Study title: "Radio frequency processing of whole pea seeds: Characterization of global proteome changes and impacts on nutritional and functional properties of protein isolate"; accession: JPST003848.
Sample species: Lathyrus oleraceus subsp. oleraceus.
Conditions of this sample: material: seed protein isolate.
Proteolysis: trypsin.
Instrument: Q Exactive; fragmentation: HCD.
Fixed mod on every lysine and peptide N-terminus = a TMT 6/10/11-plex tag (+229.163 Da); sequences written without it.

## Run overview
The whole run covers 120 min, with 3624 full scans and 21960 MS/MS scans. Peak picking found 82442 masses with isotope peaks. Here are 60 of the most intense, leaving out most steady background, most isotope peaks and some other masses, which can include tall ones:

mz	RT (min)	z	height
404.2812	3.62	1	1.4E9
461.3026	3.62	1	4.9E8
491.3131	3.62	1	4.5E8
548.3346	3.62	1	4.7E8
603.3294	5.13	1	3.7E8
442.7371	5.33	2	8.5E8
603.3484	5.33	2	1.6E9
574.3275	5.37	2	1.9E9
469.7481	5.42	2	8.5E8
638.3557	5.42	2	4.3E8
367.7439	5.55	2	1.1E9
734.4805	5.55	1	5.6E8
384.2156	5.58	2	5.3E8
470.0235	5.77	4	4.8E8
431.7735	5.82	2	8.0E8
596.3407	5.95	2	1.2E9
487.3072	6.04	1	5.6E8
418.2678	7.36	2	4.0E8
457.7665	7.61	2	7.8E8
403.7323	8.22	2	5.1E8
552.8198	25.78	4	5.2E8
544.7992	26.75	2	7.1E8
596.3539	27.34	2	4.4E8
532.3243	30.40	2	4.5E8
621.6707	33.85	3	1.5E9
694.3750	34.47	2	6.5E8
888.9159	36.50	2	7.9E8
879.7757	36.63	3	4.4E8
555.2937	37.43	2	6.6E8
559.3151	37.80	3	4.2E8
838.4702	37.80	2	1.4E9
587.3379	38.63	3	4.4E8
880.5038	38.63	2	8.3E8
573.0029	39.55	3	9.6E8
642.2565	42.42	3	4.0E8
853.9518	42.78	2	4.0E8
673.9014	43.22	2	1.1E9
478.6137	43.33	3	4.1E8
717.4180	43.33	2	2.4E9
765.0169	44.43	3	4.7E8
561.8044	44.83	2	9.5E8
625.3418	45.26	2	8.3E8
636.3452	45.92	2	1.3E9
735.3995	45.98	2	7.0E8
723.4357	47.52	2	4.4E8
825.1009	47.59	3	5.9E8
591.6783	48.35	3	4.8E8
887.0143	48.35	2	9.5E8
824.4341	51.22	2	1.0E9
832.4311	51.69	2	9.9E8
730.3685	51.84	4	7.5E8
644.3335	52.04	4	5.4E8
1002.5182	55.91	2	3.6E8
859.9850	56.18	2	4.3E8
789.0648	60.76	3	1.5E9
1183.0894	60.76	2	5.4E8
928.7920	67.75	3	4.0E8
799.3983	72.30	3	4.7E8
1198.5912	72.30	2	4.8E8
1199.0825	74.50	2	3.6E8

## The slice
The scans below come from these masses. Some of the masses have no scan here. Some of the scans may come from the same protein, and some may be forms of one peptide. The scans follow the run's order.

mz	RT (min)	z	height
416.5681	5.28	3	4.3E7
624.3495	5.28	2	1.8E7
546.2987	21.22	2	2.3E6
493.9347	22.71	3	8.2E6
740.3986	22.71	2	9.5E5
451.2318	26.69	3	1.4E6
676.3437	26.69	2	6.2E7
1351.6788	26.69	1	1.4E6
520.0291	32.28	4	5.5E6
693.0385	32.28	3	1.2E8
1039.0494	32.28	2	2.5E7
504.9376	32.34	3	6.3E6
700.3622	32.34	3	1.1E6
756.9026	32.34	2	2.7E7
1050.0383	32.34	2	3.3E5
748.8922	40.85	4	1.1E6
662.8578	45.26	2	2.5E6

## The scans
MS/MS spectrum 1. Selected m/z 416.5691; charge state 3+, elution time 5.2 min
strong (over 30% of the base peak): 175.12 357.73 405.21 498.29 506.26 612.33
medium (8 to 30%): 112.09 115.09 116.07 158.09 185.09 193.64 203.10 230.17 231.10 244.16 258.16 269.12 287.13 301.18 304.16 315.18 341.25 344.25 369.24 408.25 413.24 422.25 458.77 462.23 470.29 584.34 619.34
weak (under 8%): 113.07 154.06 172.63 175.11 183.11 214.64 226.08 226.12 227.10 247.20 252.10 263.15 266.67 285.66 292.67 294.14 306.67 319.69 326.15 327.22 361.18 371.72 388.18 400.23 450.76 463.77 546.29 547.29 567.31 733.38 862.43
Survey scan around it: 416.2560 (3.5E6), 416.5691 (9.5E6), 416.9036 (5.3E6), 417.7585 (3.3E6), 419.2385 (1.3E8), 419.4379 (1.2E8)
Potential peptides:
1. RENITTER | almost certain
Source protein: Seed biotin-containing protein SBP65 (SBP65, Q41060)
Marked peaks: 175.12 [y1+]; 304.16 [y2+]; 405.21 [y3+]; 506.26 [y4+]; 619.34 [y5+]; 733.38 [y6+]; 862.43 [y7+]; 193.64 [b1++]; 258.16 [b2++]; 315.18 [b3++]; 371.72 [b4++]; 422.25 [b5++]; 158.09 [y1-NH3+]; 287.13 [y2-NH3+]; 388.18 [y3-NH3+]; 498.29 [b2-NH3+]; 612.33 [b3-NH3+]; 306.67 [b3-NH3++]; 413.24 [b5-H2O++]; 463.77 [b6-H2O++]; 175.11 [int TT-CO]; 185.09 [int TT-H2O]; 203.10 [int TT]; 231.10 [int TE]; 112.09 [imm. R-NH3]; 230.17 [whole tag]

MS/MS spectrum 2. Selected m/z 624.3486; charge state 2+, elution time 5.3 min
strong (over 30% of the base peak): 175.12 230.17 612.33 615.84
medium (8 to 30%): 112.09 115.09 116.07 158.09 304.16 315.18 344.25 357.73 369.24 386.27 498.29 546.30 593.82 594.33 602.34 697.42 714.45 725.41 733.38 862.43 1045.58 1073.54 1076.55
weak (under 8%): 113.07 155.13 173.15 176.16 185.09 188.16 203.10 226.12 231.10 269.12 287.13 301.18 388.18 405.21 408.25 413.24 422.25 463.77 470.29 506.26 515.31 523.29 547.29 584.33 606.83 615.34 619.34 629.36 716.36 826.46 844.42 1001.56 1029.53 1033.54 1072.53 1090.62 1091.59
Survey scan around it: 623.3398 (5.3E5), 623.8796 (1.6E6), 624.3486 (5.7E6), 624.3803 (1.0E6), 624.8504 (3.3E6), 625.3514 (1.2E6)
The same neutral mass as scan 1, at another charge and at about the same time. Shared peaks include that scan's b5++, y1+, y2+, y3+, y4+, y5+, y6+ and y7+.
Potential peptides:
1. RENITTER | almost certain
Source protein: Seed biotin-containing protein SBP65 (SBP65, Q41060)
Marked peaks: 175.12 [y1+]; 304.16 [y2+]; 405.21 [y3+]; 506.26 [y4+]; 619.34 [y5+]; 733.38 [y6+]; 862.43 [y7+]; 386.27 [b1+]; 515.31 [b2+]; 629.36 [b3+]; 422.25 [b5++]; 158.09 [y1-NH3+]; 287.13 [y2-NH3+]; 388.18 [y3-NH3+]; 716.36 [y6-NH3+]; 844.42 [y7-H2O+]; 498.29 [b2-NH3+]; 612.33 [b3-NH3+]; 725.41 [b4-NH3+]; 826.46 [b5-NH3+]; 413.24 [b5-H2O++]; 463.77 [b6-H2O++]; 615.34 [precursor-H2O++]; 615.84 [precursor-NH3++]; 185.09 [int TT-H2O]; 203.10 [int TT]; 231.10 [int TE]; 112.09 [imm. R-NH3]; 230.17 [whole tag]

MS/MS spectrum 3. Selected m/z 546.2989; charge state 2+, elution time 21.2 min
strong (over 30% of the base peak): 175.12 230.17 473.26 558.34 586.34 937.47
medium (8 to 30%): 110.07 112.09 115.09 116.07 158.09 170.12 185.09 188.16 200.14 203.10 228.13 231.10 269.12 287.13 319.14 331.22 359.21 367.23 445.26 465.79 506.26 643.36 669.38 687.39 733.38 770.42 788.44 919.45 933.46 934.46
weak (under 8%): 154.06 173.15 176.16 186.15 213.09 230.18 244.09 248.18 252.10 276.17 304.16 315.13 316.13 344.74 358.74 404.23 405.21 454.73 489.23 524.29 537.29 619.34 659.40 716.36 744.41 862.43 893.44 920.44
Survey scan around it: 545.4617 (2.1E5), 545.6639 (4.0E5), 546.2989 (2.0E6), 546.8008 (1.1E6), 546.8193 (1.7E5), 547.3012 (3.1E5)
Compared with scan 2, this peptide measures about 156.10 Da lighter. The peaks in common include that scan's y1+, y2+, y3+, y4+, y5+ and y6+. Moved by the same mass: scan 2's b2+ to 359.21 (b1+ here), b3+ to 473.26 (b2+ here).
Potential peptides:
1. ENITTER | almost certain
Source protein: Seed biotin-containing protein SBP65 (SBP65, Q41060)
Marked peaks: 175.12 [y1+]; 304.16 [y2+]; 405.21 [y3+]; 506.26 [y4+]; 619.34 [y5+]; 733.38 [y6+]; 359.21 [b1+]; 473.26 [b2+]; 586.34 [b3+]; 687.39 [b4+]; 788.44 [b5+]; 158.09 [y1-NH3+]; 287.13 [y2-NH3+]; 489.23 [y4-NH3+]; 716.36 [y6-NH3+]; 669.38 [b4-H2O+]; 770.42 [b5-H2O+]; 331.22 [a1+]; 445.26 [a2+]; 558.34 [a3+]; 659.40 [a4+]; 537.29 [precursor-H2O++]; 185.09 [int TT-H2O]; 200.14 [int NI-CO]; 203.10 [int TT]; 213.09 [int TE-H2O]; 228.13 [int NI]; 231.10 [int TE]; 112.09 [imm. R-NH3]; 230.17 [whole tag]

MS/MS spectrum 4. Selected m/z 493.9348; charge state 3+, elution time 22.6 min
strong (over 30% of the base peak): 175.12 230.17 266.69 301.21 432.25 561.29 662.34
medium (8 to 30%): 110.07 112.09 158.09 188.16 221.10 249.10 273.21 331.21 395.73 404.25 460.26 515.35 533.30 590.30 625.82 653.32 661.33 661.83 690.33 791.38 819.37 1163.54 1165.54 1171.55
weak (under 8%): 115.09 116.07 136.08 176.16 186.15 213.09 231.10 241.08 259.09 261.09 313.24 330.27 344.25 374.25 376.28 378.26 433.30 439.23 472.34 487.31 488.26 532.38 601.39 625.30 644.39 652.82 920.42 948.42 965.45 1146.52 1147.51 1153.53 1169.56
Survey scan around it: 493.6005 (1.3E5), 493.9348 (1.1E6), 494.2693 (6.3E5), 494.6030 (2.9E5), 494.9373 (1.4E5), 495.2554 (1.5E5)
Potential peptides:
1. AMEEEEKR | almost certain
Source protein: Seed biotin-containing protein SBP65 (SBP65, Q41060)
Marked peaks: 175.12 [y1+]; 532.38 [y2+]; 266.69 [y2++]; 331.21 [y3++]; 395.73 [y4++]; 460.26 [y5++]; 590.30 [y7++]; 301.21 [b1+]; 432.25 [b2+]; 561.29 [b3+]; 690.33 [b4+]; 819.37 [b5+]; 948.42 [b6+]; 158.09 [y1-NH3+]; 515.35 [y2-NH3+]; 644.39 [y3-NH3+]; 273.21 [a1+]; 404.25 [a2+]; 533.30 [a3+]; 662.34 [a4+]; 791.38 [a5+]; 920.42 [a6+]; 488.26 [precursor-NH3+++]; 231.10 [int EE-CO]; 241.08 [int EE-H2O]; 259.09 [int EE]; 261.09 [int ME]; 487.31 [int EK]; 112.09 [imm. R-NH3]; 230.17 [whole tag]

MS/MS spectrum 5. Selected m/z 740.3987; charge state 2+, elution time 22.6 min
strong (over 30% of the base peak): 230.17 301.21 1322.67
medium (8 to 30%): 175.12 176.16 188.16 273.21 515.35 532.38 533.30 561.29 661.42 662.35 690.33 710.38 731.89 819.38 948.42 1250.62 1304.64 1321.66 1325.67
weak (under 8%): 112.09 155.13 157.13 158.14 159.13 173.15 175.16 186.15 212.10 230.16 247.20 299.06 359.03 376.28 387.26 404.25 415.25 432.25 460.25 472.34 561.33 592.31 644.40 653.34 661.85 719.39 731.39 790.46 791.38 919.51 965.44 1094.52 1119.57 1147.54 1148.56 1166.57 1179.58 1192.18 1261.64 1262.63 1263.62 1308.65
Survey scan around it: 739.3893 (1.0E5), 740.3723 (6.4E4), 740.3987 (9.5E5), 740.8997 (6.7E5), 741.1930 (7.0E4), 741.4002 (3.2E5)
Same neutral mass as scan 4, at another charge and at about the same time. Shared peaks include scan 4's b2+, b3+, b4+, b5+, b6+, y1+, y2+ and y5++.
Potential peptides:
1. AMEEEEKR | almost certain
Source protein: Seed biotin-containing protein SBP65 (SBP65, Q41060)
Marked peaks: 175.12 [y1+]; 532.38 [y2+]; 661.42 [y3+]; 790.46 [y4+]; 919.51 [y5+]; 460.25 [y5++]; 1179.58 [y7+]; 301.21 [b1+]; 432.25 [b2+]; 561.29 [b3+]; 690.33 [b4+]; 819.38 [b5+]; 948.42 [b6+]; 653.34 [b7++]; 515.35 [y2-NH3+]; 644.40 [y3-NH3+]; 273.21 [a1+]; 404.25 [a2+]; 533.30 [a3+]; 791.38 [a5+]; 731.39 [precursor-H2O++]; 731.89 [precursor-NH3++]; 112.09 [imm. R-NH3]; 230.17 [whole tag]

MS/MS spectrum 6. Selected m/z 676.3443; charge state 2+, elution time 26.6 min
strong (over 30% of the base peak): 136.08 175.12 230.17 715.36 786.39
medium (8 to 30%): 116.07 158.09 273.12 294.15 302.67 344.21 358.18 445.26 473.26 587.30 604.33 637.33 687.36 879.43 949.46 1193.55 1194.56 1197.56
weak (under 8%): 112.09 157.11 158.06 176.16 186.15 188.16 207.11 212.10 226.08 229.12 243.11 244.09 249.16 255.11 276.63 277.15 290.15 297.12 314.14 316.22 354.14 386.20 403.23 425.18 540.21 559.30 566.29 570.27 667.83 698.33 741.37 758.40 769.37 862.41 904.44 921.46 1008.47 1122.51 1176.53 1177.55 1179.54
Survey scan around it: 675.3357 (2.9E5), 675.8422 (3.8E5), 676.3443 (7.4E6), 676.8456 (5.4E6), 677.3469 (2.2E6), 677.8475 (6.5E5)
Potential peptides:
1. NENQAYLDR | almost certain
Source protein: Seed biotin-containing protein SBP65 (SBP65, Q41060)
Marked peaks: 175.12 [y1+]; 290.15 [y2+]; 403.23 [y3+]; 566.29 [y4+]; 637.33 [y5+]; 879.43 [y7+]; 1008.47 [y8+]; 344.21 [b1+]; 473.26 [b2+]; 587.30 [b3+]; 715.36 [b4+]; 786.39 [b5+]; 949.46 [b6+]; 157.11 [y1-H2O+]; 158.09 [y1-NH3+]; 273.12 [y2-NH3+]; 386.20 [y3-NH3+]; 862.41 [y7-NH3+]; 570.27 [b3-NH3+]; 698.33 [b4-NH3+]; 769.37 [b5-NH3+]; 316.22 [a1+]; 445.26 [a2+]; 559.30 [a3+]; 687.36 [a4+]; 758.40 [a5+]; 921.46 [a6+]; 667.83 [precursor-NH3++]; 226.08 [int EN-H2O]; 229.12 [int LD]; 243.11 [int NQ]; 244.09 [int EN]; 249.16 [int YL-CO]; 277.15 [int YL]; 314.14 [int NQA]; 112.09 [imm. R-NH3]; 136.08 [imm. Y]; 230.17 [whole tag]

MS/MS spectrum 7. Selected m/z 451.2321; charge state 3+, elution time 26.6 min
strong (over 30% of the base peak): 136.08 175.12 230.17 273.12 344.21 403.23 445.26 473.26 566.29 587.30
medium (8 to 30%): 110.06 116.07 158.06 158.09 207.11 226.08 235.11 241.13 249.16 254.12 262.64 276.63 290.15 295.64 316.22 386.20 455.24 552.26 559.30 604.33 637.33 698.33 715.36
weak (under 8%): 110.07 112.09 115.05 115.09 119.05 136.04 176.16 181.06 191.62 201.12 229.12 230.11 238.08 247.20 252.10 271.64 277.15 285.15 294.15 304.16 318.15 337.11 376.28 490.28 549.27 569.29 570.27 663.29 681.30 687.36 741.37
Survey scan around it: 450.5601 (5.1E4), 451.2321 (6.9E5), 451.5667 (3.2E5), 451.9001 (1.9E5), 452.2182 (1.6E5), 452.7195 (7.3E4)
The same neutral mass as scan 6, in a different charge state and at about the same time. The peaks in common include scan 6's b2+, b3+, b4+, y1+, y2+, y3+, y4+ and y5+.
Potential peptides:
1. NENQAYLDR | almost certain
Source protein: Seed biotin-containing protein SBP65 (SBP65, Q41060)
Marked peaks: 175.12 [y1+]; 290.15 [y2+]; 403.23 [y3+]; 566.29 [y4+]; 637.33 [y5+]; 344.21 [b1+]; 473.26 [b2+]; 587.30 [b3+]; 715.36 [b4+]; 158.09 [y1-NH3+]; 273.12 [y2-NH3+]; 386.20 [y3-NH3+]; 549.27 [y4-NH3+]; 455.24 [b2-H2O+]; 569.29 [b3-H2O+]; 570.27 [b3-NH3+]; 698.33 [b4-NH3+]; 316.22 [a1+]; 445.26 [a2+]; 559.30 [a3+]; 687.36 [a4+]; 201.12 [int LD-CO]; 207.11 [int AY-CO]; 229.12 [int LD]; 235.11 [int AY]; 249.16 [int YL-CO]; 277.15 [int YL]; 112.09 [imm. R-NH3]; 136.08 [imm. Y]; 230.17 [whole tag]

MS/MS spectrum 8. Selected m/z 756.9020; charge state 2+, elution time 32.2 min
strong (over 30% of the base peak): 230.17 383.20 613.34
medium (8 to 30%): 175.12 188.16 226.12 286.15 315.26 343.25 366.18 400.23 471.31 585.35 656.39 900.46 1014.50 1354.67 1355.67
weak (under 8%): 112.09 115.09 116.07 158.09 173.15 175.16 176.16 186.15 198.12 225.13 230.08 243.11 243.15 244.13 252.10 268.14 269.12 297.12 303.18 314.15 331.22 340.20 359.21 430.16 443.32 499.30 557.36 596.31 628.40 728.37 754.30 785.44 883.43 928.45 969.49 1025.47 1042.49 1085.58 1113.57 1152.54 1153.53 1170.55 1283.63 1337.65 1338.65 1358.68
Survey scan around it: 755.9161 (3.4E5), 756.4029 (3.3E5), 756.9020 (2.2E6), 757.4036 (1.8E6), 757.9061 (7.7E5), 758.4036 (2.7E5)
Potential peptides:
1. IQNAEDNVPQR | almost certain
Source protein: a variant or close relative of Seed biotin-containing protein SBP65 (SBP65, Q41060)
Marked peaks: 175.12 [y1+]; 303.18 [y2+]; 400.23 [y3+]; 499.30 [y4+]; 613.34 [y5+]; 728.37 [y6+]; 928.45 [y8+]; 1042.49 [y9+]; 1170.55 [y10+]; 343.25 [b1+]; 471.31 [b2+]; 585.35 [b3+]; 656.39 [b4+]; 785.44 [b5+]; 900.46 [b6+]; 1014.50 [b7+]; 1113.57 [b8+]; 158.09 [y1-NH3+]; 286.15 [y2-NH3+]; 383.20 [y3-NH3+]; 596.31 [y5-NH3+]; 1025.47 [y9-NH3+]; 1152.54 [y10-H2O+]; 1153.53 [y10-NH3+]; 883.43 [b6-NH3+]; 315.26 [a1+]; 443.32 [a2+]; 557.36 [a3+]; 628.40 [a4+]; 1085.58 [a8+]; 198.12 [int PQ-CO]; 226.12 [int PQ]; 230.08 [int DN]; 243.11 [int QN]; 314.15 [int QNA]; 430.16 [int NAED]; 112.09 [imm. R-NH3]; 230.17 [whole tag]

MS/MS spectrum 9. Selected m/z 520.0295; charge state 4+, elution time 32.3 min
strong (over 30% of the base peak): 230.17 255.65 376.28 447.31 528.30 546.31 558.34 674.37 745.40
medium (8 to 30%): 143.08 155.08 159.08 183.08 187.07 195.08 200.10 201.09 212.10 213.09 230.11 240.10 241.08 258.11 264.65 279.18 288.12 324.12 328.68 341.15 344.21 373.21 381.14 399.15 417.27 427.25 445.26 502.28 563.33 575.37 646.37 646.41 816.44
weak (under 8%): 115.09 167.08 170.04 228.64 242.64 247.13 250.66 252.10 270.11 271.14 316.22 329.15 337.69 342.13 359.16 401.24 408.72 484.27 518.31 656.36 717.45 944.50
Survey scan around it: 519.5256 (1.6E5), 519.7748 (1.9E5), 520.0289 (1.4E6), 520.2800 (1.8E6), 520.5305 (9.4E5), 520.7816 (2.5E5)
Potential peptides:
1. NTTQAAQETGEAAQAK | almost certain
Source protein: a variant or close relative of Seed biotin-containing protein SBP65 (SBP65, Q41060)
Marked peaks: 376.28 [y1+]; 447.31 [y2+]; 575.37 [y3+]; 646.41 [y4+]; 717.45 [y5+]; 344.21 [b1+]; 445.26 [b2+]; 546.31 [b3+]; 674.37 [b4+]; 745.40 [b5+]; 816.44 [b6+]; 944.50 [b7+]; 558.34 [y3-NH3+]; 427.25 [b2-H2O+]; 528.30 [b3-H2O+]; 656.36 [b4-H2O+]; 316.22 [a1+]; 417.27 [a2+]; 518.31 [a3+]; 646.37 [a4+]; 115.09 [int AA-CO]; 143.08 [int AA]; 159.08 [int TG]; 183.08 [int EA-H2O]; 187.07 [int GE]; 200.10 [int QA]; 201.09 [int EA]; 212.10 [int TQ-H2O]; 230.11 [int TQ]; 240.10 [int QE-H2O]; 258.11 [int QE]; 270.11 [int ETG-H2O]; 271.14 [int QAA]; 288.12 [int ETG]; 329.15 [int AQE]; 341.15 [int QET-H2O]; 359.16 [int QET]; 230.17 [whole tag]

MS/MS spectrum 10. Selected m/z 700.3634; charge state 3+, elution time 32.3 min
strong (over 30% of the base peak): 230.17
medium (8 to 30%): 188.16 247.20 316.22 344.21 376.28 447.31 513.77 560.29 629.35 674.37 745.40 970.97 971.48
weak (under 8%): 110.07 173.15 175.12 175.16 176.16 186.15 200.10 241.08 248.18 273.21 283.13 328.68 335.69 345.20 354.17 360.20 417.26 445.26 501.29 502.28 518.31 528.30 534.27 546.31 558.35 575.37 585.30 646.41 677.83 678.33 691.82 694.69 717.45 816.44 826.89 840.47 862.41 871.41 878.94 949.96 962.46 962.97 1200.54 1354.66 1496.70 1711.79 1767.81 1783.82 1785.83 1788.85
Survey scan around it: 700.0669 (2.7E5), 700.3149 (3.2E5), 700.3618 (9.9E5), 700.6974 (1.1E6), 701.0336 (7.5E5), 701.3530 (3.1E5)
Compared with scan 9, this peptide measures about 21.98 Da heavier. The peaks in common include that scan's b4+, b5+, b6+, y1+, y2+, y3+, y4+ and y5+.
Potential peptides:
1. NTTQAAQETGEAAQAK with a sodium ion in place of a proton (+21.982 Da); the site is not settled | highly likely
Source protein: a variant or close relative of Seed biotin-containing protein SBP65 (SBP65, Q41060)
Marked peaks: 376.28 [y1+]; 447.31 [y2+]; 575.37 [y3+]; 646.41 [y4+]; 717.45 [y5+]; 513.77 [y8++]; 344.21 [b1+]; 445.26 [b2+]; 546.31 [b3+]; 674.37 [b4+]; 745.40 [b5+]; 816.44 [b6+]; 558.35 [y3-NH3+]; 528.30 [b3-H2O+]; 316.22 [a1+]; 417.26 [a2+]; 518.31 [a3+]; 694.69 [precursor-NH3+++]; 230.17 [whole tag]

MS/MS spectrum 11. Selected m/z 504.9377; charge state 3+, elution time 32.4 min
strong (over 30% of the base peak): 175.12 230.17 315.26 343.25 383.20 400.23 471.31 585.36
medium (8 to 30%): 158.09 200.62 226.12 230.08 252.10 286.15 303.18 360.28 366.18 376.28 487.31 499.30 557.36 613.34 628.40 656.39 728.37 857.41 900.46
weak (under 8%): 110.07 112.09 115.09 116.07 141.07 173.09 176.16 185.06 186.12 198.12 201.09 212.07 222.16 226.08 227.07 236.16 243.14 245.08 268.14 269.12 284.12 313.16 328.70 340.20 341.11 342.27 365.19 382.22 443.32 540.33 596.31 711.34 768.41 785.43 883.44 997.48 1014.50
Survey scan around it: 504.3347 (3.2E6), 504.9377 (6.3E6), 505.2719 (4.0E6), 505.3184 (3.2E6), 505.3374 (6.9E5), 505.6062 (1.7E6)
The same neutral mass as scan 8, at another charge and at about the same time. Shared peaks include scan 8's b6+, b7+, y1+, y2+, y3+, y4+, y5+ and y6+.
Potential peptides:
1. IQNAEDNVPQR | almost certain
Source protein: a variant or close relative of Seed biotin-containing protein SBP65 (SBP65, Q41060)
Marked peaks: 175.12 [y1+]; 303.18 [y2+]; 400.23 [y3+]; 200.62 [y3++]; 499.30 [y4+]; 613.34 [y5+]; 728.37 [y6+]; 857.41 [y7+]; 343.25 [b1+]; 471.31 [b2+]; 585.36 [b3+]; 656.39 [b4+]; 785.43 [b5+]; 900.46 [b6+]; 1014.50 [b7+]; 158.09 [y1-NH3+]; 286.15 [y2-NH3+]; 382.22 [y3-H2O+]; 383.20 [y3-NH3+]; 596.31 [y5-NH3+]; 711.34 [y6-NH3+]; 768.41 [b5-NH3+]; 883.44 [b6-NH3+]; 997.48 [b7-NH3+]; 315.26 [a1+]; 443.32 [a2+]; 557.36 [a3+]; 628.40 [a4+]; 173.09 [int AE-CO]; 198.12 [int PQ-CO]; 201.09 [int AE]; 226.12 [int PQ]; 227.07 [int ED-H2O]; 230.08 [int DN]; 245.08 [int ED]; 112.09 [imm. R-NH3]; 230.17 [whole tag]

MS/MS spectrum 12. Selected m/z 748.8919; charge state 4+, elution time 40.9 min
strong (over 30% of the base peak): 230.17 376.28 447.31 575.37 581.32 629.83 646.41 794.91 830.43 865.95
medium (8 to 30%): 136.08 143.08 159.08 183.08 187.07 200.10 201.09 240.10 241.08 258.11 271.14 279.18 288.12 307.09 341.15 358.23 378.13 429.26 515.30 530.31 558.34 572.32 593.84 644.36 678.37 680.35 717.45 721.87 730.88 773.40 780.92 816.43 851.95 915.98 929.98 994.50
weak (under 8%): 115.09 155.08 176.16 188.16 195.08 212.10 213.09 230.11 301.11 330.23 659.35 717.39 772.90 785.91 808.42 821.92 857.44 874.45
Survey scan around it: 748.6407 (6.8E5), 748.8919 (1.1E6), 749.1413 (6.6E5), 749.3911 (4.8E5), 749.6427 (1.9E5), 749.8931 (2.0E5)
Potential peptides:
1. QATNETLRN(+0.98)TTQAAQETGEAAQAK picked at isotope +1 | highly likely
Source protein: a variant or close relative of Seed biotin-containing protein SBP65 (SBP65, Q41060)
Marked peaks: 376.28 [y1+]; 447.31 [y2+]; 575.37 [y3+]; 646.41 [y4+]; 717.45 [y5+]; 358.23 [b1+]; 429.26 [b2+]; 530.31 [b3+]; 644.36 [b4+]; 773.40 [b5+]; 874.45 [b6+]; 572.32 [b8++]; 629.83 [b9++]; 680.35 [b10++]; 730.88 [b11++]; 794.91 [b12++]; 830.43 [b13++]; 865.95 [b14++]; 929.98 [b15++]; 994.50 [b16++]; 558.34 [y3-NH3+]; 721.87 [b11-H2O++]; 785.91 [b12-H2O++]; 821.92 [b13-NH3++]; 857.44 [b14-NH3++]; 330.23 [a1+]; 115.09 [int AA-CO]; 143.08 [int AA]; 159.08 [int TG]; 183.08 [int EA-H2O]; 187.07 [int GE]; 200.10 [int QA]; 201.09 [int EA]; 212.10 [int TQ-H2O]; 230.11 [int TQ]; 240.10 [int QE-H2O]; 258.11 [int QE]; 271.14 [int QAA]; 288.12 [int ETG]; 230.17 [whole tag]

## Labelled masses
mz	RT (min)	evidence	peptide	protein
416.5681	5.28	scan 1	RENITTER	SBP65
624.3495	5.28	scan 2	RENITTER	SBP65
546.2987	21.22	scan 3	ENITTER	SBP65
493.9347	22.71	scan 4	AMEEEEKR	SBP65
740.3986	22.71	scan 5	AMEEEEKR	SBP65
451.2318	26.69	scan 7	NENQAYLDR	SBP65
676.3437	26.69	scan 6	NENQAYLDR	SBP65
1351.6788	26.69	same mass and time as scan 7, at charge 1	NENQAYLDR	SBP65
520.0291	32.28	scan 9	NTTQAAQETGEAAQAK	a variant or close relative of SBP65
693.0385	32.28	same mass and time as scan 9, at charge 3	NTTQAAQETGEAAQAK	a variant or close relative of SBP65
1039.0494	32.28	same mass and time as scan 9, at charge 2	NTTQAAQETGEAAQAK	a variant or close relative of SBP65
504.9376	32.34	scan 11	IQNAEDNVPQR	a variant or close relative of SBP65
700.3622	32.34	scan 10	NTTQAAQETGEAAQAK with a sodium ion in place of a proton (+21.982 Da); the site is not settled	a variant or close relative of SBP65
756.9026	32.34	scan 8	IQNAEDNVPQR	a variant or close relative of SBP65
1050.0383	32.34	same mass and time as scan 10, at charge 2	NTTQAAQETGEAAQAK + a sodium ion in place of a proton (+21.982 Da) (site open)	a variant or close relative of SBP65
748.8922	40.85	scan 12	QATNETLRN(+0.98)TTQAAQETGEAAQAK picked at isotope +1	a variant or close relative of SBP65
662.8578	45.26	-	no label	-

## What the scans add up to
- Scans 1, 2, 3, 4, 5, 6, 7, 8, 9, 10, 11 and 12: 7 peptides of Seed biotin-containing protein SBP65 (SBP65, Q41060) or of its close relatives.